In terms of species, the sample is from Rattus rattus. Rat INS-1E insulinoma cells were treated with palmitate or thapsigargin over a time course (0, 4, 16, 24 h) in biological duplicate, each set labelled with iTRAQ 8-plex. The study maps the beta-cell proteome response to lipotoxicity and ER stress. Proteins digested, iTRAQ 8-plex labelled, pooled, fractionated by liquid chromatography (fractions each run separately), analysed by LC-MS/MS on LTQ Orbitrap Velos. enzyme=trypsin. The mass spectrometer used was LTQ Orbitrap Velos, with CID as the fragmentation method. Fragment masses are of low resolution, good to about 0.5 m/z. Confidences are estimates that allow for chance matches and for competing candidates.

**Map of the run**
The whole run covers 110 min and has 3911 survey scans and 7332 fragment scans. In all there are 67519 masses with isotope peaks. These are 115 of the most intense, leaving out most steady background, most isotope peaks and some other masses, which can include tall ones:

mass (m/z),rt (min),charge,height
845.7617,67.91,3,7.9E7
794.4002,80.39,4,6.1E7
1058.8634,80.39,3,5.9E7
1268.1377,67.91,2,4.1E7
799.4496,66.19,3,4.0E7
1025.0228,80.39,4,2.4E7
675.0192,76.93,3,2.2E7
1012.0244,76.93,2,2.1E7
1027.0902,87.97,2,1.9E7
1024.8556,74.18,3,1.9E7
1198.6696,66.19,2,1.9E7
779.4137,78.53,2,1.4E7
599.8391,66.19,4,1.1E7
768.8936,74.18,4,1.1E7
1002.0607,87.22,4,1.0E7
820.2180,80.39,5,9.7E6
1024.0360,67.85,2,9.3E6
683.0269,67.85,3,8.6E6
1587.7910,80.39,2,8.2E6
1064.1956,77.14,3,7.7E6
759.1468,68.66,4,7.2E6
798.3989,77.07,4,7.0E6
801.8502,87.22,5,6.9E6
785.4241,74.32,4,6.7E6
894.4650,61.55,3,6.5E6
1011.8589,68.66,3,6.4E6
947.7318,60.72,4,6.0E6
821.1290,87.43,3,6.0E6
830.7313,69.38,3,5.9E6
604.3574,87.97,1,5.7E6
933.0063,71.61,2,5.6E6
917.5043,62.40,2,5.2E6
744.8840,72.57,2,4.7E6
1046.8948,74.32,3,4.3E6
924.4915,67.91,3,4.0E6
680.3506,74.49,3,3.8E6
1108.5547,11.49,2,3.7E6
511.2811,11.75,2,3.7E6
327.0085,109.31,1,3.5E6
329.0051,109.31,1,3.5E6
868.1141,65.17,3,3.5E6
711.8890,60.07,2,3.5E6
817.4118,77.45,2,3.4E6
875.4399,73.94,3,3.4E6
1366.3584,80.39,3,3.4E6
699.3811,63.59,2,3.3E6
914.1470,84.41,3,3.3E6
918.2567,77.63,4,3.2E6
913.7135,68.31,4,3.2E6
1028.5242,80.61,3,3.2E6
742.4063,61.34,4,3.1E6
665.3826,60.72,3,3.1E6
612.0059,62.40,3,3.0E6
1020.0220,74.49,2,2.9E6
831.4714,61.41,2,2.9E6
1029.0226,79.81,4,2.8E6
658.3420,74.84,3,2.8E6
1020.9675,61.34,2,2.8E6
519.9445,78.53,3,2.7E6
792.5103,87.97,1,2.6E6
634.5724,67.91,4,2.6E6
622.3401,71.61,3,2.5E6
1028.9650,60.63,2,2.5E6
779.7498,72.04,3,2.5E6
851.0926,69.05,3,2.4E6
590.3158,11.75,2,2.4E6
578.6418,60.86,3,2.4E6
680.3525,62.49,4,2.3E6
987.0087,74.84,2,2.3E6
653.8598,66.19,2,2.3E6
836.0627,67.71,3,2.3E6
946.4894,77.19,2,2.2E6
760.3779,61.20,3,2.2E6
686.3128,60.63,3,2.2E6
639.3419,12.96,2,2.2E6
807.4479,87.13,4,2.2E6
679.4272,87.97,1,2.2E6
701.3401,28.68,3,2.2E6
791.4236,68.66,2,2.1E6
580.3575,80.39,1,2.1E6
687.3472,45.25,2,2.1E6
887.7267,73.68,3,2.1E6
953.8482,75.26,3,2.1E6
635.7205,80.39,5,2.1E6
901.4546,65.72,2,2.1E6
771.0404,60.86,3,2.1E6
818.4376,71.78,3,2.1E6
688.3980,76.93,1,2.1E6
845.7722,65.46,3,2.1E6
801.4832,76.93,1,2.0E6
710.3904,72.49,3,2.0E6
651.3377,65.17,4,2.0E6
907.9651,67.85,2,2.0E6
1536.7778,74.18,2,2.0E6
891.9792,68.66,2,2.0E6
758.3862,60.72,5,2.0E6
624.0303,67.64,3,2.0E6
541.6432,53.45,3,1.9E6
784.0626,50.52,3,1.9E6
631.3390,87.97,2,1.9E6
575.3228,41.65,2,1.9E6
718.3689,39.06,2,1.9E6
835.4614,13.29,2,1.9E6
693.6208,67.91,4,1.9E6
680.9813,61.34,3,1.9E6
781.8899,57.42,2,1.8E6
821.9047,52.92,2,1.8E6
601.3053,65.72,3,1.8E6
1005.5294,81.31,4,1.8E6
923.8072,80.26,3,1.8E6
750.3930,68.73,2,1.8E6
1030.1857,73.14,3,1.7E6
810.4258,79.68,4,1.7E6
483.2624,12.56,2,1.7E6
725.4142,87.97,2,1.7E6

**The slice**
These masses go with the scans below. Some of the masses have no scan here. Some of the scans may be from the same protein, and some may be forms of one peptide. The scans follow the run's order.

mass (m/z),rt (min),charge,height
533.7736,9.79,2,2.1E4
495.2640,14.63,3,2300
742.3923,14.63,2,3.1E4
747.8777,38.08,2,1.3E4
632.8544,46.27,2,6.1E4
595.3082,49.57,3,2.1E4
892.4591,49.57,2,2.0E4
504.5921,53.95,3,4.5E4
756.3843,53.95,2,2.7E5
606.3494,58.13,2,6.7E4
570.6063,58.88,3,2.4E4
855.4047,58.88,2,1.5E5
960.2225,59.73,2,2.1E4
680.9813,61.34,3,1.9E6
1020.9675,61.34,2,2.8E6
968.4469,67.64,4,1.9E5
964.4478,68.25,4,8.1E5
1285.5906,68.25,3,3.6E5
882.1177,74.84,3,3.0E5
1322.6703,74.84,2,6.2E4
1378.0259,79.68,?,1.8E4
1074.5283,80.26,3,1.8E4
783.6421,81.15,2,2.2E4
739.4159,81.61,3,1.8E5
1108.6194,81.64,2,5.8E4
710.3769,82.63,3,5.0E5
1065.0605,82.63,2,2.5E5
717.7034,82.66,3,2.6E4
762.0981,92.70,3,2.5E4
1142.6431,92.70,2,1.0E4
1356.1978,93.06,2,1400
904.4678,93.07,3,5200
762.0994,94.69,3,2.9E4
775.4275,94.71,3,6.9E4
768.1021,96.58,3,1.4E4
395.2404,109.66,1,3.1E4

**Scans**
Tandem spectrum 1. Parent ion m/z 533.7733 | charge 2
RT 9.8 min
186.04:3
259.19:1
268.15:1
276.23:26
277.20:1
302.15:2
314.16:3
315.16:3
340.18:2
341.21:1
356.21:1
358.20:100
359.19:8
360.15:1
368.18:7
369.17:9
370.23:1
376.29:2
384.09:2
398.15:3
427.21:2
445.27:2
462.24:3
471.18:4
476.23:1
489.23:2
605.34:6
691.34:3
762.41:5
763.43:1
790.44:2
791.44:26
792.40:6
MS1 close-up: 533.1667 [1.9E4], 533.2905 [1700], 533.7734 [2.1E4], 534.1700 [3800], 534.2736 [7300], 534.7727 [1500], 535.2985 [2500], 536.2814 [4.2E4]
Assigned peaks: 276.23 is y2, 376.29 is b1, 605.34 is b4, 691.34 is y7, 791.44 is b6, 792.40 is b6+i
Proposed sequence: [iTRAQ8plex]-AGGDADTR (prob. 0.90)
Source protein: Serine/threonine-protein phosphatase PGAM5, mitochondrial (Pgam5, Q562B5, Rattus norvegicus)

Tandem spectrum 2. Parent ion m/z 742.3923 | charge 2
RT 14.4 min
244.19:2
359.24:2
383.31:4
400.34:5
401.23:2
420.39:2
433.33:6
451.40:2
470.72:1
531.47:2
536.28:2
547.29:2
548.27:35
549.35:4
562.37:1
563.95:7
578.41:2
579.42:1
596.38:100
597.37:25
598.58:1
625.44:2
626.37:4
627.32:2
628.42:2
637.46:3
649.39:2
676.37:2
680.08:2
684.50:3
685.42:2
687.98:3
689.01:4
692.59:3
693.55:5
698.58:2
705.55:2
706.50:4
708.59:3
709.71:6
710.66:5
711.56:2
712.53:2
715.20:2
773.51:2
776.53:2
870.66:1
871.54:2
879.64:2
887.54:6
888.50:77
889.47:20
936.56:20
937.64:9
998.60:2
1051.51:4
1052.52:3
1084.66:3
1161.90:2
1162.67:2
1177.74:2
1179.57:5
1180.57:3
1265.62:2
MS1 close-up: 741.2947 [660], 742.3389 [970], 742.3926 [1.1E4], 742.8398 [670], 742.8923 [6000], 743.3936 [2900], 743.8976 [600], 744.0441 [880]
Assigned peaks: 400.34 is y3, 401.23 is y3+i, 433.33 is b1, 548.27 is b2, 549.35 is b2+i, 596.38 is y5, 597.37 is y5+i, 684.50 is b4-H2O, 693.55 is y6-H2O, 773.51 is b5, 871.54 is b6-NH3, 879.64 is y8, 888.50 is b6, 889.47 is b6+i, 936.56 is y9, 937.64 is y9+i, 1051.51 is y10, 1052.52 is y10+i, 1084.66 is b8
Proposed sequence: [iTRAQ8plex]-QDGPADPVPQR (prob. 0.99)
Source protein: ATP-dependent RNA helicase DDX54 (Ddx54, D3ZHY6, Rattus norvegicus)

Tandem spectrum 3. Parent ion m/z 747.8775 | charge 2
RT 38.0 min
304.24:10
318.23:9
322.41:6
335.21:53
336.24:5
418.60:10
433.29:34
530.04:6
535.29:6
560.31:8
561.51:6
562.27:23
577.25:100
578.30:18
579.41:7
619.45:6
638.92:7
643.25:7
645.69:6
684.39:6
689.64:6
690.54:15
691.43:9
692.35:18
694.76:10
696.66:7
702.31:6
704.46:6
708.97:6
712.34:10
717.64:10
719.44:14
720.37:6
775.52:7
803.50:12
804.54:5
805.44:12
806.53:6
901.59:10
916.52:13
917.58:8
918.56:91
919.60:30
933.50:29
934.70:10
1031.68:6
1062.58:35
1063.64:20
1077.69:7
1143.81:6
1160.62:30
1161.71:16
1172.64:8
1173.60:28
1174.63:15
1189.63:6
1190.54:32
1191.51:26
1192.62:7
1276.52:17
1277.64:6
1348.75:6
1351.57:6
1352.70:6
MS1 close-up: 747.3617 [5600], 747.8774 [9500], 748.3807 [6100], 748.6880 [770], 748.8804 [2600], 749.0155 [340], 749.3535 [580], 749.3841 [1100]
Assigned peaks: 318.23 is y2-NH3, 335.21 is y2, 433.29 is b1, 560.31 is y4-NH3, 562.27 is b2, 577.25 is y4, 578.30 is y4+i, 690.54 is b3, 692.35 is y5, 775.52 is a4, 803.50 is b4, 804.54 is b4+i, 805.44 is y6, 806.53 is y6+i, 901.59 is b5-NH3, 916.52 is y7-NH3, 917.58 is y7-NH3+i, 918.56 is b5, 919.60 is b5+i, 933.50 is y7, 1031.68 is b6, 1062.58 is y8, 1063.64 is y8+i, 1160.62 is b7, 1161.71 is b7+i
Proposed sequence: [iTRAQ8plex]-QEQIDLEC[Carbamidomethyl]R (prob. 0.99)
Source protein: Nuclear receptor co-repressor 1 (Ncor1, A0ABK0M011, Rattus norvegicus)

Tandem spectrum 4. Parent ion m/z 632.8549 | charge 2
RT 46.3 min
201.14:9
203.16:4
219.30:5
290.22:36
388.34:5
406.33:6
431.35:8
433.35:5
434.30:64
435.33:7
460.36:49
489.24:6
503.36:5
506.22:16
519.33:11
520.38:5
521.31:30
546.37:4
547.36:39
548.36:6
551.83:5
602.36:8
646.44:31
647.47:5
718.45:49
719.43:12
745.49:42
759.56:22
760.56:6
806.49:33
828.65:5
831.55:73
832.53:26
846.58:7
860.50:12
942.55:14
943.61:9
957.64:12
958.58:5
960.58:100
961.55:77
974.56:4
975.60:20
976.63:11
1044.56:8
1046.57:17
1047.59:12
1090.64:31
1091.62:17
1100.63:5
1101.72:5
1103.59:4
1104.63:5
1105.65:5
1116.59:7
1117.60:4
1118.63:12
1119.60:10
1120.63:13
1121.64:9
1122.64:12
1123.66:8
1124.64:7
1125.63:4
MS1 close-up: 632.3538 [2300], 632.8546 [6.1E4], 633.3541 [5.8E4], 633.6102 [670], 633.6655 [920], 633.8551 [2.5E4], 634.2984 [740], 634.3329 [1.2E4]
Assigned peaks: 290.22 is y2, 406.33 is a1, 434.30 is b1, 435.33 is b1+i, 489.24 is y4-NH3, 506.22 is y4, 519.33 is a2, 547.36 is b2, 548.36 is b2+i, 602.36 is y5-NH3, 646.44 is b3, 647.47 is b3+i, 718.45 is y6, 719.43 is y6+i, 759.56 is b4, 760.56 is b4+i, 828.65 is b5-H2O, 831.55 is y7, 832.53 is y7+i, 846.58 is b5, 957.64 is b6-H2O, 958.58 is b6-H2O+i, 975.60 is b6, 976.63 is b6+i, 1090.64 is b7, 1091.62 is b7+i
Proposed sequence: [iTRAQ8plex]-EIVLSEDR (prob. 0.50); or [iTRAQ8plex]-ELVLSEDR (prob. 0.50)
The sequence fits with Ile and with Leu.
Source protein: Beta-mannosidase (Manba, Q4FZV0, Rattus norvegicus) (or a close relative)

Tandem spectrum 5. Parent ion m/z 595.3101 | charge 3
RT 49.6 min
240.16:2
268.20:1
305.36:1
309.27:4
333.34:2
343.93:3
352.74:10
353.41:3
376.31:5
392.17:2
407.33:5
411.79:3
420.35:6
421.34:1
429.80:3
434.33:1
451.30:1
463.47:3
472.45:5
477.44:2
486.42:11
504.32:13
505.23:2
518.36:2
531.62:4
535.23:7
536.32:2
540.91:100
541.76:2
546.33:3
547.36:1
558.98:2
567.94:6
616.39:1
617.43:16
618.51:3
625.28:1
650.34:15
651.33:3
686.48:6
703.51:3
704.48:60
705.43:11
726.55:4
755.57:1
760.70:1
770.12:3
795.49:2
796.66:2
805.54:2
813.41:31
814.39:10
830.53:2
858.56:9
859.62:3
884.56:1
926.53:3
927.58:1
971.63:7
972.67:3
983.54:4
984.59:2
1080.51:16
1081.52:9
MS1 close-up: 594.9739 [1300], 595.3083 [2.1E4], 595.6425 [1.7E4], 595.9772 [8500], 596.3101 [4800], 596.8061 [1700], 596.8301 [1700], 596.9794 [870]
Assigned peaks: 333.34 is y3, 352.74 is b4(2+), 376.31 is b1, 407.33 is y7(2+), 420.35 is y4, 421.34 is y4+i, 486.42 is b7(2+) or b2-H2O, 504.32 is b2, 505.23 is b2+i, 535.23 is y5, 536.32 is y5+i, 540.91 is y10(2+), 567.94 is b8(2+), 617.43 is b3, 618.51 is b3+i, 650.34 is y6, 651.33 is y6+i, 686.48 is b4-H2O, 704.48 is b4, 705.43 is b4+i, 726.55 is b11(2+), 770.12 is b12(2+), 813.41 is y7, 814.39 is y7+i, 830.53 is a6, 858.56 is b6, 859.62 is b6+i, 926.53 is y8, 927.58 is y8+i, 971.63 is b7, 972.67 is b7+i, 983.54 is y9, 984.59 is y9+i, 1080.51 is y10, 1081.52 is y10+i
Proposed sequence: [iTRAQ8plex]-AQLSPGIYDDSSAR (prob. 0.99)
Source protein: Nuclear receptor co-repressor 1 (Ncor1, A0ABK0M011, Rattus norvegicus)

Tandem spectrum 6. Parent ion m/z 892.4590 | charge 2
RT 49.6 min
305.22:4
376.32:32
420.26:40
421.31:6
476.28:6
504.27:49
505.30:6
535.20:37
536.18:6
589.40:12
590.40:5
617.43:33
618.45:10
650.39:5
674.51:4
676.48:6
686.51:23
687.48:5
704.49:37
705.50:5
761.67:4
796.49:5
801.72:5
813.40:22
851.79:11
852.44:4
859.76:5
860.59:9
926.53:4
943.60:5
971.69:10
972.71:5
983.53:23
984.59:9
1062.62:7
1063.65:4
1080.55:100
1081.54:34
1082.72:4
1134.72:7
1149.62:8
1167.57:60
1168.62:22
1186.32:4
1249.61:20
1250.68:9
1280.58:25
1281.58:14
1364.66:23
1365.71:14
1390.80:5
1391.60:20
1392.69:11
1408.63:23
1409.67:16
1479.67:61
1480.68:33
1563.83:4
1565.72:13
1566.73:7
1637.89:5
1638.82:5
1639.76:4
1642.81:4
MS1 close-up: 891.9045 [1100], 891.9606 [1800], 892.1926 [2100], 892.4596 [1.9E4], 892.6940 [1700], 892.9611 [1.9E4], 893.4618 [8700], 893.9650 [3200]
Same neutral mass as scan 5, in a different charge state and at about the same time. Shared peaks include scan 5's b7, y4, y5, y6, y7, y8, y9 and y10.
Assigned peaks: 376.32 is b1, 420.26 is y4, 421.31 is y4+i, 476.28 is a2, 504.27 is b2, 505.30 is b2+i, 535.20 is y5, 536.18 is y5+i, 589.40 is a3, 617.43 is b3, 618.45 is b3+i, 650.39 is y6, 676.48 is a4, 686.51 is b4-H2O, 704.49 is b4, 705.50 is b4+i, 813.40 is y7, 926.53 is y8, 943.60 is a7, 971.69 is b7, 972.71 is b7+i, 983.53 is y9, 984.59 is y9+i, 1062.62 is y10-H2O, 1063.65 is y10-H2O+i, 1080.55 is y10, 1081.54 is y10+i, 1134.72 is b8, 1149.62 is y11-H2O, 1167.57 is y11, 1168.62 is y11+i, 1249.61 is b9, 1250.68 is b9+i, 1280.58 is y12, 1281.58 is y12+i, 1364.66 is b10, 1365.71 is b10+i, 1390.80 is y13-H2O, 1391.60 is y13-NH3, 1392.69 is y13-NH3+i, 1408.63 is y13, 1409.67 is y13+i
Proposed sequence: [iTRAQ8plex]-AQLSPGIYDDSSAR (prob. 0.99)
Source protein: Nuclear receptor co-repressor 1 (Ncor1, A0ABK0M011, Rattus norvegicus)

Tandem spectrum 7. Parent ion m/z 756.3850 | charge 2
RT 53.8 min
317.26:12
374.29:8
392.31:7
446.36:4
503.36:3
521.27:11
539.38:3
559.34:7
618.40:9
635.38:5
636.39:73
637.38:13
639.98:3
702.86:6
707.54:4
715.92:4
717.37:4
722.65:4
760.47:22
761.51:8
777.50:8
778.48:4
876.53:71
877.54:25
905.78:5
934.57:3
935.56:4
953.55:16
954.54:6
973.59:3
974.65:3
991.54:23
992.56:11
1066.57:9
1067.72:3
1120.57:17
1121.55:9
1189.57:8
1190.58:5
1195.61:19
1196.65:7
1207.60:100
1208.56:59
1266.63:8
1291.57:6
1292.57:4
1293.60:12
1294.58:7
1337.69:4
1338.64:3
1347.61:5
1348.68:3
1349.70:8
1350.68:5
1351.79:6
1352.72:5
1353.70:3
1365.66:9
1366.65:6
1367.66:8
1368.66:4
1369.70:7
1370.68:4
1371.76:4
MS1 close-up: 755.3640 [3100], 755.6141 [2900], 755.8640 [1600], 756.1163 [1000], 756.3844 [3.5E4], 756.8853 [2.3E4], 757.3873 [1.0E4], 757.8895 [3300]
Assigned peaks: 317.26 is y3, 392.31 is b1, 446.36 is y4, 503.36 is b2-H2O, 521.27 is b2, 559.34 is y5, 618.40 is b3-H2O, 636.39 is b3, 637.38 is b3+i, 707.54 is a4, 717.37 is b4-H2O, 760.47 is y6-NH3, 761.51 is y6-NH3+i, 777.50 is y6, 778.48 is y6+i, 876.53 is y7, 877.54 is y7+i, 935.56 is b5-H2O, 953.55 is b5, 954.54 is b5+i, 973.59 is y8-H2O, 991.54 is y8, 992.56 is y8+i, 1066.57 is b6, 1067.72 is b6+i, 1120.57 is y9, 1121.55 is y9+i, 1195.61 is b7, 1196.65 is b7+i, 1266.63 is b8, 1337.69 is b9, 1338.64 is b9+i
Proposed sequence: [iTRAQ8plex]-SEDVW[Dioxidation]LEAAR (prob. 0.90)
Source protein: Pre-mRNA-processing factor 6 (Prpf6, A1A5S1, Rattus norvegicus)

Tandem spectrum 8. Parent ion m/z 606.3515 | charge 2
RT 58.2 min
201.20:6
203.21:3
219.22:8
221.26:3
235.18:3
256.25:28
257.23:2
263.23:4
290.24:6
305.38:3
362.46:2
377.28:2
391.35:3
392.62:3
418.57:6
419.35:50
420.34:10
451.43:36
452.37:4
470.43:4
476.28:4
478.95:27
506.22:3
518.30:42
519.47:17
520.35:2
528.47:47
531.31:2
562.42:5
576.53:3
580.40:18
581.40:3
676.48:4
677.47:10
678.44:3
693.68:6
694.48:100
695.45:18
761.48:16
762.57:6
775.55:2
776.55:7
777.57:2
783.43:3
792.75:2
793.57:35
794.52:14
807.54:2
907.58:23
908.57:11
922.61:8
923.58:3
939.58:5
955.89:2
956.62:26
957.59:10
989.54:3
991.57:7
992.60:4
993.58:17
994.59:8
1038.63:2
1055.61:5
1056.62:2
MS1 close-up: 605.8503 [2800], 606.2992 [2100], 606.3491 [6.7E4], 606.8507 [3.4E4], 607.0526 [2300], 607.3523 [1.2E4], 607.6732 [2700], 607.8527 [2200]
Assigned peaks: no assignments
Proposed sequence: unassigned

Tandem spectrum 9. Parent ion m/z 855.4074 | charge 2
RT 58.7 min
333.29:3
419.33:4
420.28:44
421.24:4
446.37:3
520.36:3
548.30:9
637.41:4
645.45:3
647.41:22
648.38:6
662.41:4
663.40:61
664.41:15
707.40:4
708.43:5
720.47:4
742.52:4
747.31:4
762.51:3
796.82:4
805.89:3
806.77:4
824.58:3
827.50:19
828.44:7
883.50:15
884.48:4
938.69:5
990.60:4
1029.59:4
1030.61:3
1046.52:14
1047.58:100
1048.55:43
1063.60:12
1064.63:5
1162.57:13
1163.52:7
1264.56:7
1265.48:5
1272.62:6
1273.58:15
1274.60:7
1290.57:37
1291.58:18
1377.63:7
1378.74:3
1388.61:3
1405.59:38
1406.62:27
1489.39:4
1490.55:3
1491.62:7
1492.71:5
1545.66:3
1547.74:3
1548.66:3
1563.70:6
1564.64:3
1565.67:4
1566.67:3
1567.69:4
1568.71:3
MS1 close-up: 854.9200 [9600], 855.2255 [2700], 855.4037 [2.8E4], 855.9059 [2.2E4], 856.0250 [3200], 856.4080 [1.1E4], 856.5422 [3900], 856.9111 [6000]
Assigned peaks: 333.29 is y3, 420.28 is b1, 421.24 is b1+i, 446.37 is y4, 520.36 is a2, 548.30 is b2, 645.45 is b3-H2O, 647.41 is y5-NH3, 648.38 is y5-NH3+i, 663.40 is b3, 664.41 is y5, 720.47 is b4, 827.50 is y6, 828.44 is y6+i, 883.50 is b5, 884.48 is b5+i, 990.60 is y7, 1046.52 is b6, 1047.58 is y8, 1048.55 is y8+i, 1162.57 is y9, 1163.52 is y9+i, 1264.56 is b7, 1265.48 is b7+i, 1272.62 is y10-H2O, 1273.58 is y10-NH3, 1274.60 is y10-NH3+i, 1290.57 is y10, 1291.58 is y10+i, 1377.63 is b8, 1378.74 is b8+i
Proposed sequence: [iTRAQ8plex]-DQDGYYW[Dioxidation]ITGR (prob. 0.90)
Source protein: Propionate--CoA ligase (Acss2, A0A8I6GJ11, Rattus norvegicus)

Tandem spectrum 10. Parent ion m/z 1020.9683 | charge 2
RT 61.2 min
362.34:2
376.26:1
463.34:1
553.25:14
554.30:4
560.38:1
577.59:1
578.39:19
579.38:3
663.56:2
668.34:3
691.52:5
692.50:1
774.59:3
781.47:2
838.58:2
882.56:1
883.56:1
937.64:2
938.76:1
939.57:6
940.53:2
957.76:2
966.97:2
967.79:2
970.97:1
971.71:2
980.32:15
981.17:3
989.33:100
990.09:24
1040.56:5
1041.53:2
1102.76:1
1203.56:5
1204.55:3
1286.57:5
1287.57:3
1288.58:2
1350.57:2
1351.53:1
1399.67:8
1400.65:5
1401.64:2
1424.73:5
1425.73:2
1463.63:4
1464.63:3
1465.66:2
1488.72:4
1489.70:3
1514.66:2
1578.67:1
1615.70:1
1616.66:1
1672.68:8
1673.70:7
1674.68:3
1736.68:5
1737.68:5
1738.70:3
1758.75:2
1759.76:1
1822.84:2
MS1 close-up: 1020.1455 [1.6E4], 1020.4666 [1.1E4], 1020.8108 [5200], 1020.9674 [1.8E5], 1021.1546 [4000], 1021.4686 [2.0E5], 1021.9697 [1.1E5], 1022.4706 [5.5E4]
Assigned peaks: 553.25 is y3, 554.30 is y3+i, 578.39 is b3, 579.38 is b3+i, 668.34 is y4, 691.52 is b4, 692.50 is b4+i, 838.58 is b5, 939.57 is y7, 940.53 is y7+i, 1040.56 is y8, 1041.53 is y8+i, 1203.56 is y9, 1204.55 is y9+i, 1463.63 is y11, 1464.63 is y11+i, 1488.72 is b11, 1489.70 is b11+i
Proposed sequence: [iTRAQ8plex]-GTDIM[Oxidation]YTGTLDC[Carbamidomethyl]W[Dioxidation]R (prob. 0.90)
Source protein: ADP/ATP translocase 2 (Slc25a5, Q09073, Rattus norvegicus)

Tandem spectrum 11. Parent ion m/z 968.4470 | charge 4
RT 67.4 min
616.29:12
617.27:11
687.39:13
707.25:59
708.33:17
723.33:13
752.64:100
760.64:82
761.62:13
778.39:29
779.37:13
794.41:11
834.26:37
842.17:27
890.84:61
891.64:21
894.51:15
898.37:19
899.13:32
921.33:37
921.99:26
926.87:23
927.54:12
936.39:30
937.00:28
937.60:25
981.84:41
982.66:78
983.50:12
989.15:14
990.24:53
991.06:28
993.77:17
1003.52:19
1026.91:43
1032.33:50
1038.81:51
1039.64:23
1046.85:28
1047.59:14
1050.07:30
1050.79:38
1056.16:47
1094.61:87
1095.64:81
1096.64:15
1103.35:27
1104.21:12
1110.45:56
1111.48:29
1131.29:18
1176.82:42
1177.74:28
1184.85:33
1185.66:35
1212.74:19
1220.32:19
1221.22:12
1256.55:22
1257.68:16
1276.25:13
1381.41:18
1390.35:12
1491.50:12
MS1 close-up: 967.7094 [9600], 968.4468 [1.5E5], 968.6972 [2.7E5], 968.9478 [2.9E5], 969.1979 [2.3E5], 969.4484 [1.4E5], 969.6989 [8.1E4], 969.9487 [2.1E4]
Assigned peaks: 707.25 is y5, 708.33 is y5+i, 778.39 is y6, 779.37 is y6+i, 894.51 is b5, 981.84 is y17(2+), 1003.52 is b15(2+), 1038.81 is y18(2+), 1094.61 is b7, 1176.82 is y20(2+), 1276.25 is y22(2+)
Proposed sequence: [iTRAQ8plex]-NSEC[Carbamidomethyl]VAEP[Oxidation]IQAYIIPSGDAHQSEYIAPC[Carbamidomethyl]DC[Carbamidomethyl]R (prob. 0.30); or [iTRAQ8plex]-NSEC[Carbamidomethyl]VAEPIQAYIIP[Oxidation]SGDAHQSEYIAPC[Carbamidomethyl]DC[Carbamidomethyl]R (prob. 0.05)
Localization is not certain.
Source protein: Xaa-Pro aminopeptidase 1 (Xpnpep1, O54975, Rattus norvegicus), if the peptide is right

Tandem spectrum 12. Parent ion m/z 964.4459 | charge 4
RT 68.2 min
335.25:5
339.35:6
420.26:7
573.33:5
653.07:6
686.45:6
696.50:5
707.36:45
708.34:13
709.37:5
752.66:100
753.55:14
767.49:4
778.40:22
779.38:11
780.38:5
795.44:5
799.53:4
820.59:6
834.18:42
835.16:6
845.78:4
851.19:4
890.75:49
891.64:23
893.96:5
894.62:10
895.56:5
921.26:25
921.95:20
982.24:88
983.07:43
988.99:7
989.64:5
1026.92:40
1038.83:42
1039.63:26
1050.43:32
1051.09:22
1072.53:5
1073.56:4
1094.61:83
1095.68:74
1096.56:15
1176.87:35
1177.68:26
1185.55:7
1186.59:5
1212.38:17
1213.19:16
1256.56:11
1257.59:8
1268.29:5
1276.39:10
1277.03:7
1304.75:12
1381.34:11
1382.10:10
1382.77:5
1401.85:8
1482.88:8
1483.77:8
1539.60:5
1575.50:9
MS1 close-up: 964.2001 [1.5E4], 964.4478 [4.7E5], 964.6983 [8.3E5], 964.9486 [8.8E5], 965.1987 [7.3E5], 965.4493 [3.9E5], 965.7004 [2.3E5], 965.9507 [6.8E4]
Assigned peaks: 335.25 is y2, 707.36 is y5, 708.34 is y5+i, 752.66 is b11(2+), 767.49 is a4, 778.40 is y6, 779.38 is y6+i, 795.44 is b4, 834.18 is b12(2+), 851.19 is y22(3+), 894.62 is b5, 895.56 is b5+i, 921.26 is y24(3+), 982.24 is y17(2+), 1038.83 is y18(2+), 1094.61 is b7, 1176.87 is y20(2+), 1212.38 is y21(2+), 1276.39 is y22(2+), 1304.75 is b9, 1381.34 is y24(2+), 1482.88 is b24(2+), 1539.60 is b25(2+)
Proposed sequence: [iTRAQ8plex]-NSEC[Carbamidomethyl]VAEPIQAYIIPSGDAHQSEYIAPC[Carbamidomethyl]DC[Carbamidomethyl]R (prob. 0.90)
Source protein: Xaa-Pro aminopeptidase 1 (Xpnpep1, O54975, Rattus norvegicus)

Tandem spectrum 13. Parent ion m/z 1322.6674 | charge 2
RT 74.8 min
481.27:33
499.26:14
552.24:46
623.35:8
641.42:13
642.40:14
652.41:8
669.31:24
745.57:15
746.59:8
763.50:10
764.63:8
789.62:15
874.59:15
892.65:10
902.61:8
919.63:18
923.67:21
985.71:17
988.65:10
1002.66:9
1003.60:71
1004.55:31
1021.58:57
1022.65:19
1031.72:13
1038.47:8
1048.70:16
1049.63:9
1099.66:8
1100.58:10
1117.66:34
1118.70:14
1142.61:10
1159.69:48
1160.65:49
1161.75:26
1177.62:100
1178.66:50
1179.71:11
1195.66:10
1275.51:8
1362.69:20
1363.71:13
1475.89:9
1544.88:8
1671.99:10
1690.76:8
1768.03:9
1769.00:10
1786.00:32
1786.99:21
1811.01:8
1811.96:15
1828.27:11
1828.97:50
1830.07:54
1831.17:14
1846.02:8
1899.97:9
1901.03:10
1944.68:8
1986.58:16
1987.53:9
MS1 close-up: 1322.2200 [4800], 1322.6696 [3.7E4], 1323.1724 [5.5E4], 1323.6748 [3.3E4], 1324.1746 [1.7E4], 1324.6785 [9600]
Assigned peaks: 481.27 is b6-H2O, 499.26 is b6, 552.24 is b7-H2O, 623.35 is b8-H2O, 641.42 is b8, 642.40 is y5-NH3, 789.62 is y6-NH3, 902.61 is y7-NH3, 919.63 is y7, 923.67 is y15(2+), 1002.66 is y17(2+), 1031.72 is y8-NH3, 1038.47 is y18(2+), 1048.70 is y8, 1049.63 is y8+i, 1159.69 is y21(2+), 1160.65 is y9-NH3, 1161.75 is y9-NH3+i, 1177.62 is y9, 1178.66 is y9+i, 1362.69 is y11-NH3, 1363.71 is y11-NH3+i, 1475.89 is y12-NH3, 1811.01 is a19, 1828.97 is y15-NH3, 1830.07 is y15-NH3+i, 1846.02 is y15, 1899.97 is y16-NH3, 1901.03 is y16-NH3+i
Proposed sequence: [Acetyl]-AAAAATAASAPQQLSDEELFSQLRR (prob. 0.90)
Source protein: Inner nuclear membrane protein Man1 (Lemd3, A0A8I6GK62, Rattus norvegicus)

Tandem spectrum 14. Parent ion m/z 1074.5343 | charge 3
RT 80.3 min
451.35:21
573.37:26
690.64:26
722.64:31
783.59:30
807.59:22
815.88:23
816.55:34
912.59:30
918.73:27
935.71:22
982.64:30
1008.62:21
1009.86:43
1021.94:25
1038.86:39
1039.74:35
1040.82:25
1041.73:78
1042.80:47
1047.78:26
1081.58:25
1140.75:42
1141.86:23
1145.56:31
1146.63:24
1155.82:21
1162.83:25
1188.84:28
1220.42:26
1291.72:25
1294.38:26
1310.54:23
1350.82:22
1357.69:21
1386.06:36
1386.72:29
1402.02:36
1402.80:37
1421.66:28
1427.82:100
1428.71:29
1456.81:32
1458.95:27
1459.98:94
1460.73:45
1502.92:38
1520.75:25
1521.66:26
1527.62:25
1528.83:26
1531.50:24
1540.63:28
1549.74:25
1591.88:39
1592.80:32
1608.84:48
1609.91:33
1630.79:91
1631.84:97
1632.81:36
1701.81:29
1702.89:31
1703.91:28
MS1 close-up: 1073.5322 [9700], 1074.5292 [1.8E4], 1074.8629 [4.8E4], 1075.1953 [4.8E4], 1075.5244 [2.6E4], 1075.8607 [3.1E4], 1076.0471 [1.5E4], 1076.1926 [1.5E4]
Assigned peaks: 451.35 is y1, 573.37 is b6(2+), 783.59 is y4, 815.88 is y11(2+), 912.59 is y5, 982.64 is b5, 1038.86 is y15(2+), 1041.73 is y6 or b14(2+), 1140.75 is y7, 1141.86 is y7+i, 1145.56 is b6, 1146.63 is b6+i, 1155.82 is b16(2+), 1220.42 is b17(2+), 1291.72 is y8, 1350.82 is b19(2+), 1386.06 is y20(2+) or b20(2+), 1421.66 is b8, 1520.75 is b9, 1521.66 is b9+i, 1591.88 is b10, 1592.80 is b10+i, 1630.79 is y11, 1631.84 is y11+i, 1701.81 is y12, 1702.89 is y12+i
Proposed sequence: [iTRAQ8plex]-M[Oxidation]LC[Carbamidomethyl]EQYYLVAPELEVEEFNAK[iTRAQ8plex] + a sodium ion in place of a proton (+21.982 Da) (site open) (prob. 0.90)
Source protein: Protein-serine/threonine kinase (Pdk3, A6IPZ9, Rattus norvegicus)

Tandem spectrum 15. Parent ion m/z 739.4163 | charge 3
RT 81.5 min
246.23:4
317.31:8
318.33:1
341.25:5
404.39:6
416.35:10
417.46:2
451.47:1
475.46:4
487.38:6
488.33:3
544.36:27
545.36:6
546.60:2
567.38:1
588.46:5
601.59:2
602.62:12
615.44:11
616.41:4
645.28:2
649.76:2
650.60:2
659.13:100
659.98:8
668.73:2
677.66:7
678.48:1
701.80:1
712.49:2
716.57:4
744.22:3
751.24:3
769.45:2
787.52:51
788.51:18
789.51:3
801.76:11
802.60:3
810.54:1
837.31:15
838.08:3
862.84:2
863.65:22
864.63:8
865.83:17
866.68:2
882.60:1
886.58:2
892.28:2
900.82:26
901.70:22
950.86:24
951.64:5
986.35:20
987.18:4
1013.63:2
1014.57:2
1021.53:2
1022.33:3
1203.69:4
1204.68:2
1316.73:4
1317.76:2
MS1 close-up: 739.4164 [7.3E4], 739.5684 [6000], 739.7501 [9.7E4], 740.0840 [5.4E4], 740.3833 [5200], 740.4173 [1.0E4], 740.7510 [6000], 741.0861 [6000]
Assigned peaks: 246.23 is y2, 317.31 is y3, 404.39 is b1, 416.35 is y4, 417.46 is y4+i, 475.46 is b2, 487.38 is y5, 544.36 is y6, 545.36 is y6+i, 588.46 is b3, 602.62 is b8(2+), 615.44 is y7, 616.41 is y7+i, 659.13 is b9(2+), 677.66 is y14(2+), 716.57 is b4, 744.22 is b11(2+), 751.24 is y15(2+), 769.45 is y9-H2O, 787.52 is y9, 788.51 is y9+i, 801.76 is b12(2+), 837.31 is b13(2+), 863.65 is b5, 864.63 is b5+i, 865.83 is b14(2+), 950.86 is b16(2+), 986.35 is b17(2+), 1013.63 is y11, 1203.69 is b8, 1204.68 is b8+i, 1316.73 is b9, 1317.76 is b9+i
Proposed sequence: [iTRAQ8plex]-VALQFPDQLLGDAGAVAAR (prob. 0.99)
Source protein: 2-(3-amino-3-carboxypropyl)histidine synthase subunit 2 (Dph2, Q568Y2, Rattus norvegicus)

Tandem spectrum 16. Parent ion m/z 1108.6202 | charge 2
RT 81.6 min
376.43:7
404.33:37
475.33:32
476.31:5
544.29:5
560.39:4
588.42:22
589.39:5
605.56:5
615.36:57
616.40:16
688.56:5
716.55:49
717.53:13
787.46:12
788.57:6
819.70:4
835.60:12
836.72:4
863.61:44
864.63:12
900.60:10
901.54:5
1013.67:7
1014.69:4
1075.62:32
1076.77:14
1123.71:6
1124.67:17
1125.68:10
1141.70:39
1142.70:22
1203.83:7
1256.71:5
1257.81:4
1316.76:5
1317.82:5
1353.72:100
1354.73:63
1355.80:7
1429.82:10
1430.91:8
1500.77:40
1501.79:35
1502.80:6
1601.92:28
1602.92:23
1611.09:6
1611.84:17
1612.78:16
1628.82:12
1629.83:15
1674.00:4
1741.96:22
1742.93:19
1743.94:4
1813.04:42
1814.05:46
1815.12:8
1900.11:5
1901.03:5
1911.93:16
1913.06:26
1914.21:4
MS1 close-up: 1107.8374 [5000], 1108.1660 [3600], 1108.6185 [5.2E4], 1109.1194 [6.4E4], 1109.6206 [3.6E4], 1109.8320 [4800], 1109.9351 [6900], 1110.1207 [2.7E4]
Same neutral mass as scan 15, in a different charge state and at about the same time. Recurring here: scan 15's b4, b5, b8, b9, y6, y7, y9 and y11.
Assigned peaks: 376.43 is a1, 404.33 is b1, 475.33 is b2, 476.31 is b2+i, 544.29 is y6, 560.39 is a3, 588.42 is b3, 589.39 is b3+i, 615.36 is y7, 616.40 is y7+i, 688.56 is a4, 716.55 is b4, 717.53 is b4+i, 787.46 is y9, 788.57 is y9+i, 835.60 is a5, 863.61 is b5, 864.63 is b5+i, 900.60 is y10, 901.54 is y10+i, 1013.67 is y11, 1014.69 is y11+i, 1075.62 is b7, 1076.77 is b7+i, 1123.71 is y12-H2O, 1124.67 is y12-NH3, 1125.68 is y12-NH3+i, 1141.70 is y12, 1142.70 is y12+i, 1203.83 is b8, 1256.71 is y13, 1257.81 is y13+i, 1316.76 is b9, 1317.82 is b9+i, 1353.72 is y14, 1354.73 is y14+i, 1429.82 is b10, 1430.91 is b10+i, 1500.77 is y15, 1501.79 is y15+i, 1601.92 is b12, 1602.92 is b12+i, 1611.84 is y16-NH3, 1612.78 is y16-NH3+i, 1628.82 is y16, 1741.96 is y17, 1742.93 is y17+i, 1813.04 is y18, 1814.05 is y18+i, 1900.11 is b16, 1901.03 is b16+i
Proposed sequence: [iTRAQ8plex]-VALQFPDQLLGDAGAVAAR (prob. 0.99)
Source protein: 2-(3-amino-3-carboxypropyl)histidine synthase subunit 2 (Dph2, Q568Y2, Rattus norvegicus)

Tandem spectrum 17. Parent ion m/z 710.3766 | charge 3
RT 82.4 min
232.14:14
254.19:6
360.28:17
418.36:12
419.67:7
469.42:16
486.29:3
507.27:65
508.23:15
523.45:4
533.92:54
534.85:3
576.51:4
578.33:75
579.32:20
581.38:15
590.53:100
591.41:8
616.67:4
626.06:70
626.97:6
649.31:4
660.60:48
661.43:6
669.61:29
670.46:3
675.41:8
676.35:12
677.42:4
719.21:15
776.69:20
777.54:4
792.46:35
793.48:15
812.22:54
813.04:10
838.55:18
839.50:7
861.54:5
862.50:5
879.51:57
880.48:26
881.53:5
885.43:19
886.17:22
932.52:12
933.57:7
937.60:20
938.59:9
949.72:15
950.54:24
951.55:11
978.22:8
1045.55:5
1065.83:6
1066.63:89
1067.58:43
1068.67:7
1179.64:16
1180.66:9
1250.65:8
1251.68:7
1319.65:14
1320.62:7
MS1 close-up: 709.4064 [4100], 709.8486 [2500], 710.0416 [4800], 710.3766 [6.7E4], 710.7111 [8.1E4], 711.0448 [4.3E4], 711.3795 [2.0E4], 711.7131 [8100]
Assigned peaks: 232.14 is y2, 254.19 is y4(2+), 360.28 is y3, 418.36 is b1, 469.42 is b5(2+), 507.27 is y4, 508.23 is y4+i, 523.45 is y10-H2O(2+), 533.92 is b6(2+), 578.33 is y5, 579.32 is y5+i, 581.38 is b2, 590.53 is b7(2+), 626.06 is b8(2+), 660.60 is b9-H2O(2+), 669.61 is b9(2+), 675.41 is y6-H2O, 676.35 is y6-NH3, 677.42 is y6-NH3+i, 719.21 is b10(2+), 776.69 is b11(2+), 792.46 is y7, 793.48 is y7+i, 812.22 is b12(2+), 838.55 is b4, 839.50 is b4+i, 861.54 is y8-H2O, 862.50 is y8-NH3, 879.51 is y8, 880.48 is y8+i, 885.43 is b13(2+), 932.52 is y9-H2O, 933.57 is y9-H2O+i, 937.60 is b5, 938.59 is b5+i, 949.72 is b14(2+), 950.54 is y9, 951.55 is y9+i, 978.22 is b15(2+), 1045.55 is y10-H2O, 1066.63 is b6, 1067.58 is b6+i, 1179.64 is b7, 1180.66 is b7+i, 1250.65 is b8, 1251.68 is b8+i
Proposed sequence: [iTRAQ8plex]-LYQEVEIASVDAFQGR (prob. 0.99)
Source protein: Regulator of nonsense transcripts 1 (Upf1, A0A0U1RS25, Rattus norvegicus)

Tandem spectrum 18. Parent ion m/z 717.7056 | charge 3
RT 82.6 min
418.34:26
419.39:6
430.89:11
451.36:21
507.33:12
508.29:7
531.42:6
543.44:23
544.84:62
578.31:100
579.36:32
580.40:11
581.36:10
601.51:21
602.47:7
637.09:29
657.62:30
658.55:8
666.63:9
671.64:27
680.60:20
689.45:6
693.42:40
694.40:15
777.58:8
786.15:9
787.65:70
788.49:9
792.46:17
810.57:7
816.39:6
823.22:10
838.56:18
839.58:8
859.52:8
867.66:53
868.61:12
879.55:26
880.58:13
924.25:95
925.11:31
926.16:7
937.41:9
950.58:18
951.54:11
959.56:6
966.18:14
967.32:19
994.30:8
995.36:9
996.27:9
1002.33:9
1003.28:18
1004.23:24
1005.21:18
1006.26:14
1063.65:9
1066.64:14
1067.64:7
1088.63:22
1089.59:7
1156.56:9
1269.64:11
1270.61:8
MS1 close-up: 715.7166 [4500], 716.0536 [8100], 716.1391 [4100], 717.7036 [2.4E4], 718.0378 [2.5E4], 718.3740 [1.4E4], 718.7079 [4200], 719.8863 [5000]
Against scan 17, this peptide measures about 21.99 Da heavier. Shared peaks include that scan's b1, b4, y4, y5, y7, y8 and y9. Shifted by that mass, divided by the ion's charge: scan 17's b6 to 1088.63, b6(2+) to 544.84, b8(2+) to 637.09, b9(2+) to 680.60, b11(2+) to 787.65.
Assigned peaks: 418.34 is b1, 419.39 is b1+i, 507.33 is y4, 544.84 is b6(2+), 578.31 is y5, 579.36 is y5+i, 637.09 is b8(2+), 657.62 is y12(2+), 671.64 is b9-H2O(2+), 680.60 is b9(2+), 693.42 is y6, 694.40 is y6+i, 786.15 is y14(2+), 787.65 is b11(2+), 792.46 is y7, 810.57 is a4, 823.22 is b12(2+), 838.56 is b4, 839.58 is b4+i, 867.66 is y15(2+), 879.55 is y8, 880.58 is y8+i, 950.58 is y9, 951.54 is y9+i, 1063.65 is y10, 1088.63 is b6, 1089.59 is b6+i
Proposed sequence: [iTRAQ8plex]-LYQEVEIASVDAFQGR + a sodium ion in place of a proton (+21.982 Da) (site open) (prob. 0.90)
Source protein: Regulator of nonsense transcripts 1 (Upf1, A0A0U1RS25, Rattus norvegicus)

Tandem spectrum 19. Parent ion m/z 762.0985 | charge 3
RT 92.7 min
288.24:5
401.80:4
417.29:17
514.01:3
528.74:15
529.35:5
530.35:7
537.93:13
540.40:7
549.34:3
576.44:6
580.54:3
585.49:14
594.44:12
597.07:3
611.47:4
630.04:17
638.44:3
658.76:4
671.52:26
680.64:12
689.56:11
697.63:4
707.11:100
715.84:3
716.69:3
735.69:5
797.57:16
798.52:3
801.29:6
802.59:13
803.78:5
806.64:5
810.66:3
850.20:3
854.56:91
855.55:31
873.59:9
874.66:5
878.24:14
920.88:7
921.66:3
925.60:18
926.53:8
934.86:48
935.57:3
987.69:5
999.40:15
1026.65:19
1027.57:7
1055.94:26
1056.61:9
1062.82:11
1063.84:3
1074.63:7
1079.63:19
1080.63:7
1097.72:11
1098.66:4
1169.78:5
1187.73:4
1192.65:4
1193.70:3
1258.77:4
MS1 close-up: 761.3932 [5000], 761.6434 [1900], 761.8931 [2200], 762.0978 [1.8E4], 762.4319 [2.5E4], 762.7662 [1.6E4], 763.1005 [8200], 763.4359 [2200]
Assigned peaks: 288.24 is y2, 417.29 is y3, 514.01 is y10(2+), 530.35 is y4, 537.93 is b8(2+), 540.40 is y11-H2O(2+), 549.34 is y11(2+), 576.44 is b3, 594.44 is b9(2+), 630.04 is b10(2+), 671.52 is b4-H2O or b11-H2O(2+), 680.64 is b11(2+), 689.56 is b4, 797.57 is y7, 802.59 is b5, 803.78 is b5+i, 854.56 is y8, 855.55 is y8+i, 873.59 is b6, 874.66 is b6+i, 878.24 is b16(2+), 925.60 is y9, 926.53 is y9+i, 934.86 is b17(2+), 987.69 is b7, 999.40 is b18(2+), 1026.65 is y10, 1027.57 is y10+i, 1055.94 is b19(2+), 1056.61 is b8-H2O, 1074.63 is b8, 1079.63 is y11-H2O, 1097.72 is y11, 1098.66 is y11+i, 1169.78 is b9-H2O, 1187.73 is b9, 1258.77 is b10
Proposed sequence: [iTRAQ8plex]-AAELIANSLATAGD[Dehydrated]GLIELR (prob. 0.85)
Source protein: Prohibitin 1 (Phb1, P67779, Rattus norvegicus)

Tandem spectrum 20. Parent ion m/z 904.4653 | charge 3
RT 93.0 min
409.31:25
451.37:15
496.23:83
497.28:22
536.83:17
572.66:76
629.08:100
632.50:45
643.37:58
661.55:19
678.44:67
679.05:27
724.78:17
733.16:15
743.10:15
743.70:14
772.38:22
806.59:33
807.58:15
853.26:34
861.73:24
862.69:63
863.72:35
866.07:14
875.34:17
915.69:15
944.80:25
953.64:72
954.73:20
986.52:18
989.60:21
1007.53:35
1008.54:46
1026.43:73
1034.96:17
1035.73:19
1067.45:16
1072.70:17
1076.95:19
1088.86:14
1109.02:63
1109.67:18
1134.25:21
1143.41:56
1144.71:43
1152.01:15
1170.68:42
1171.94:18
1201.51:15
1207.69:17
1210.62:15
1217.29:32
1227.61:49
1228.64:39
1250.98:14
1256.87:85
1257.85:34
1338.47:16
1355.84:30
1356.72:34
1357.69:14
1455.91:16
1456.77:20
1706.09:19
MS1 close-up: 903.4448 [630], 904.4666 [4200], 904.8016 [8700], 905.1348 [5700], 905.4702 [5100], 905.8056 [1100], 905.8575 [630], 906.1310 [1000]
Assigned peaks: 409.31 is y3, 496.23 is y4, 497.28 is y4+i, 632.50 is b3, 643.37 is y5, 678.44 is b10(2+), 679.05 is y11(2+), 743.10 is b11(2+), 806.59 is y6, 807.58 is y6+i, 853.26 is b13(2+), 862.69 is b5, 863.72 is b5+i, 944.80 is b15-H2O(2+), 953.64 is b15(2+), 989.60 is y8-H2O, 1007.53 is y8, 1026.43 is b16-H2O(2+), 1034.96 is b16(2+), 1072.70 is b7, 1109.02 is b17(2+), 1143.41 is b18-H2O(2+), 1152.01 is b18(2+), 1170.68 is y9, 1210.62 is y10-NH3, 1227.61 is y10, 1228.64 is y10+i, 1256.87 is b9, 1257.85 is b9+i, 1355.84 is b10, 1356.72 is y11, 1357.69 is y11+i, 1455.91 is y12
Proposed sequence: [iTRAQ8plex]-DVLTEPLAIVEGYNSYFSFSR (prob. 0.99)
Source protein: DNA-(apurinic or apyrimidinic site) endonuclease (Apex2, D3ZPZ3, Rattus norvegicus)

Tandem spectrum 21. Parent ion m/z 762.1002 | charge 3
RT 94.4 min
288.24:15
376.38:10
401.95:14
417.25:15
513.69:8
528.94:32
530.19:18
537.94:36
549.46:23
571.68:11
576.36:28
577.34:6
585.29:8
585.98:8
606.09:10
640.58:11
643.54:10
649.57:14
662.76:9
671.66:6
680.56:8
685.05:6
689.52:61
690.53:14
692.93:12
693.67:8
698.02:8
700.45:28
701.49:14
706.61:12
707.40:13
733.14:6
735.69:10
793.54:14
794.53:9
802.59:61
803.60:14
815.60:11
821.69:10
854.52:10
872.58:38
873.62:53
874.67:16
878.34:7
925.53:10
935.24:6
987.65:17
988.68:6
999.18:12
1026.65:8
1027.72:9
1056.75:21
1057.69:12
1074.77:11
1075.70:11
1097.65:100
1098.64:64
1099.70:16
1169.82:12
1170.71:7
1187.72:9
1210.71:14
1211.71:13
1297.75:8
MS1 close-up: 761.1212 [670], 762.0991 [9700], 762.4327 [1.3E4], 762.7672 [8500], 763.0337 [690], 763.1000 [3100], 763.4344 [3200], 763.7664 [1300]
The same precursor as scan 19, but 2 min later. A modification may sit on another residue here, which would move the fragments between the two sites. Recurring here: scan 19's b16(2+), b18(2+), y2, y3, y10, y10(2+), y11 and y11(2+).
Assigned peaks: 288.24 is y2, 376.38 is b1, 401.95 is b5(2+), 417.25 is y3, 513.69 is y10(2+), 537.94 is b8(2+), 549.46 is y11(2+), 576.36 is b3, 577.34 is b3+i, 606.09 is y12(2+), 640.58 is y13-H2O(2+), 643.54 is y5, 649.57 is y13(2+), 671.66 is b11(2+), 689.52 is b4, 690.53 is b4+i, 700.45 is y6, 701.49 is y6+i, 706.61 is y14(2+), 707.40 is b12(2+), 733.14 is y15-H2O(2+), 735.69 is b13(2+), 802.59 is b5, 803.60 is b5+i, 815.60 is y7, 821.69 is b15(2+), 854.52 is y8-H2O, 872.58 is y8, 873.62 is b6, 874.67 is b6+i, 878.34 is b16(2+), 925.53 is y9-H2O or b17-H2O(2+), 987.65 is b7, 988.68 is b7+i, 999.18 is b18(2+), 1026.65 is y10, 1074.77 is b8, 1097.65 is y11, 1098.64 is y11+i, 1169.82 is b9-H2O, 1187.72 is b9, 1210.71 is y12, 1211.71 is y12+i, 1297.75 is y13
Proposed sequence: [iTRAQ8plex]-AAELIANSLAT[Dehydrated]AGDGLIELR (prob. 0.75); or [iTRAQ8plex]-AAELIANSLATAGD[Dehydrated]GLIELR (prob. 0.05)
Localization is not certain.
Source protein: Prohibitin 1 (Phb1, P67779, Rattus norvegicus), if the peptide is right

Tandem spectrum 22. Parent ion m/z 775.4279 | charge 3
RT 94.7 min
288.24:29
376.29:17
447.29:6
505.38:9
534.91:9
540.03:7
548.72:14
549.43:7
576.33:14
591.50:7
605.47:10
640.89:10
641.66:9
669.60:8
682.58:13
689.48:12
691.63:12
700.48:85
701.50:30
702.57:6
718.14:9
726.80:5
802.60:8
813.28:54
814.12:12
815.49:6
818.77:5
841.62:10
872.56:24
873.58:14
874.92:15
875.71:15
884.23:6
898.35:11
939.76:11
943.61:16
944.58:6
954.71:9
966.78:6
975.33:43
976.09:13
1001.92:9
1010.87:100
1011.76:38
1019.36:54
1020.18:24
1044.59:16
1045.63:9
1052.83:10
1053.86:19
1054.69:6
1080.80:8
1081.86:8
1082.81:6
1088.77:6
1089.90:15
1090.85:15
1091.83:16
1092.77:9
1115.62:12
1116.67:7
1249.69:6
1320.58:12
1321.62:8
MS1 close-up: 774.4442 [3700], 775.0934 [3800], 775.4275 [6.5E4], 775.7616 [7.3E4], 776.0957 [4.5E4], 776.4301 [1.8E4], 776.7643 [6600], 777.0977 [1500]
Assigned peaks: no assignments
Proposed sequence: no reliable match

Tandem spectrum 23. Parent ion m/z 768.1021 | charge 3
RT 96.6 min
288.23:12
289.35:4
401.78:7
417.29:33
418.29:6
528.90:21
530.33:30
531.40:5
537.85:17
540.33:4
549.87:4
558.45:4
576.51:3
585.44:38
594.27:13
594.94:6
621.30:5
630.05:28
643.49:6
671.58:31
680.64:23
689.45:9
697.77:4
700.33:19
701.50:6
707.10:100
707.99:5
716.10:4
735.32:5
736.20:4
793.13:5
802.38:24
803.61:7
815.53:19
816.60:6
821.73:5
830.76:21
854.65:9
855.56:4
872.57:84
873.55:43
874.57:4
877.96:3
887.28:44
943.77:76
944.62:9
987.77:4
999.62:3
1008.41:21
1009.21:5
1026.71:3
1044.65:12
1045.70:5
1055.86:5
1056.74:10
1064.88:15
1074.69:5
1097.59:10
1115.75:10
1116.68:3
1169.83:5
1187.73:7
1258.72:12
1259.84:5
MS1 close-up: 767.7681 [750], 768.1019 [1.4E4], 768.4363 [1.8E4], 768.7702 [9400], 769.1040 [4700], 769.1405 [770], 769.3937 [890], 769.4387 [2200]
Compared with scan 19, the neutral mass is about 18.01 Da heavier. The peaks in common include that scan's b8(2+), b9, b10, b10(2+), b11(2+), y2, y3 and y4. Moved by the same mass, divided by the ion's charge: that scan's b16(2+) to 887.28, b17(2+) to 943.77, b18(2+) to 1008.41, b19(2+) to 1064.88, y7 to 815.53.
Assigned peaks: 288.23 is y2, 417.29 is y3, 418.29 is y3+i, 530.33 is y4, 531.40 is y4+i, 537.85 is b8(2+), 630.05 is b10(2+), 643.49 is y5, 671.58 is b11-H2O(2+), 680.64 is b11(2+), 689.45 is b4, 700.33 is y6, 701.50 is y6+i, 707.10 is b12-H2O(2+), 793.13 is b14-H2O(2+), 802.38 is b5 or b14(2+), 815.53 is y7, 816.60 is y7+i, 830.76 is b15(2+), 872.57 is y8, 887.28 is b16(2+), 943.77 is b17(2+), 1008.41 is b18(2+), 1044.65 is y10, 1045.70 is y10+i, 1064.88 is b19(2+), 1074.69 is b8, 1097.59 is y11-H2O, 1115.75 is y11, 1116.68 is y11+i, 1187.73 is b9, 1258.72 is b10, 1259.84 is b10+i
Proposed sequence: [iTRAQ8plex]-AAELIANSLATAGDGLIELR (prob. 0.99)
Source protein: Prohibitin 1 (Phb1, P67779, Rattus norvegicus)

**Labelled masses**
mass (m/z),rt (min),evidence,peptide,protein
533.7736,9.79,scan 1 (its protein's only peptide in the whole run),[iTRAQ8plex]-AGGDADTR,Pgam5 (rests on one peptide)
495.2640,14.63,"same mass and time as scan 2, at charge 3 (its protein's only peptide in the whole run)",[iTRAQ8plex]-QDGPADPVPQR,Ddx54 (rests on one peptide)
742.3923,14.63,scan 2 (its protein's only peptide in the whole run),[iTRAQ8plex]-QDGPADPVPQR,Ddx54 (rests on one peptide)
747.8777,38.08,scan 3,[iTRAQ8plex]-QEQIDLEC[Carbamidomethyl]R,Ncor1
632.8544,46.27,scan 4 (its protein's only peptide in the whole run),[iTRAQ8plex]-EIVLSEDR (I or L uncertain),Manba (or a close relative) (rests on one peptide)
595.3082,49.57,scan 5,[iTRAQ8plex]-AQLSPGIYDDSSAR,Ncor1
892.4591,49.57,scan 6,[iTRAQ8plex]-AQLSPGIYDDSSAR,Ncor1
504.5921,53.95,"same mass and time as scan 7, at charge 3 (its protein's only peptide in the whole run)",[iTRAQ8plex]-SEDVW[Dioxidation]LEAAR,Prpf6 (rests on one peptide)
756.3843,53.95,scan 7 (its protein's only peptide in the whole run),[iTRAQ8plex]-SEDVW[Dioxidation]LEAAR,Prpf6 (rests on one peptide)
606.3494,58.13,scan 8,unknown,-
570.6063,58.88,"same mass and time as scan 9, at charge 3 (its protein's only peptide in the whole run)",[iTRAQ8plex]-DQDGYYW[Dioxidation]ITGR,Acss2 (rests on one peptide)
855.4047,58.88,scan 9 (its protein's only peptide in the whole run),[iTRAQ8plex]-DQDGYYW[Dioxidation]ITGR,Acss2 (rests on one peptide)
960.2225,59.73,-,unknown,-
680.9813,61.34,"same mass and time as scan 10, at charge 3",[iTRAQ8plex]-GTDIM[Oxidation]YTGTLDC[Carbamidomethyl]W[Dioxidation]R,Slc25a5
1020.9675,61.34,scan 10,[iTRAQ8plex]-GTDIM[Oxidation]YTGTLDC[Carbamidomethyl]W[Dioxidation]R,Slc25a5
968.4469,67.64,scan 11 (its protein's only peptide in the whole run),[iTRAQ8plex]-NSEC[Carbamidomethyl]VAEP[Oxidation]IQAYIIPSGDAHQSEYIAPC[Carbamidomethyl]DC[Carbamidomethyl]R (only a guess),"Xpnpep1, if the peptide is right (rests on one peptide)"
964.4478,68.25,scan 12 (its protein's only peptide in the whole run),[iTRAQ8plex]-NSEC[Carbamidomethyl]VAEPIQAYIIPSGDAHQSEYIAPC[Carbamidomethyl]DC[Carbamidomethyl]R,Xpnpep1 (rests on one peptide)
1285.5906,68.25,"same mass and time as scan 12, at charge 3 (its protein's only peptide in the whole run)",[iTRAQ8plex]-NSEC[Carbamidomethyl]VAEPIQAYIIPSGDAHQSEYIAPC[Carbamidomethyl]DC[Carbamidomethyl]R,Xpnpep1 (rests on one peptide)
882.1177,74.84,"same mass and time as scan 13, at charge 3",[Acetyl]-AAAAATAASAPQQLSDEELFSQLRR,Lemd3
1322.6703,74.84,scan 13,[Acetyl]-AAAAATAASAPQQLSDEELFSQLRR,Lemd3
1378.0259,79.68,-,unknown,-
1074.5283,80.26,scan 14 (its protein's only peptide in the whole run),[iTRAQ8plex]-M[Oxidation]LC[Carbamidomethyl]EQYYLVAPELEVEEFNAK[iTRAQ8plex] + a sodium ion in place of a proton (+21.982 Da) (site open),Pdk3 (rests on one peptide)
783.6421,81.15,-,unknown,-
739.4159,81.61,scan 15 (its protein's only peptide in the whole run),[iTRAQ8plex]-VALQFPDQLLGDAGAVAAR,Dph2 (rests on one peptide)
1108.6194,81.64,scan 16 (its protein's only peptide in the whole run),[iTRAQ8plex]-VALQFPDQLLGDAGAVAAR,Dph2 (rests on one peptide)
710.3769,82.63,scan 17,[iTRAQ8plex]-LYQEVEIASVDAFQGR,Upf1
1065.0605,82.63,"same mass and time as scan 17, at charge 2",[iTRAQ8plex]-LYQEVEIASVDAFQGR,Upf1
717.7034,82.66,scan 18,[iTRAQ8plex]-LYQEVEIASVDAFQGR with a sodium ion in place of a proton (+21.982 Da); the site is not settled,Upf1
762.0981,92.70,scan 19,[iTRAQ8plex]-AAELIANSLATAGD[Dehydrated]GLIELR,Phb1
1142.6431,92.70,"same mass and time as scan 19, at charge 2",[iTRAQ8plex]-AAELIANSLATAGD[Dehydrated]GLIELR,Phb1
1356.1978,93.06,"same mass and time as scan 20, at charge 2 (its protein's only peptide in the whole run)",[iTRAQ8plex]-DVLTEPLAIVEGYNSYFSFSR,Apex2 (rests on one peptide)
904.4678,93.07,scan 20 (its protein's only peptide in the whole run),[iTRAQ8plex]-DVLTEPLAIVEGYNSYFSFSR,Apex2 (rests on one peptide)
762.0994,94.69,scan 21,[iTRAQ8plex]-AAELIANSLAT[Dehydrated]AGDGLIELR (uncertain),"Phb1, if the peptide is right"
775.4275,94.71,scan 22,unknown,-
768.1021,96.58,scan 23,[iTRAQ8plex]-AAELIANSLATAGDGLIELR,Phb1
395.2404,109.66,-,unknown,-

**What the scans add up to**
- Scans 3, 5 and 6: 2 peptides of Nuclear receptor co-repressor 1 (Ncor1, A0ABK0M011, Rattus norvegicus). These scans cover residues 1014-1022 and 1559-1572 of its 2547 residues.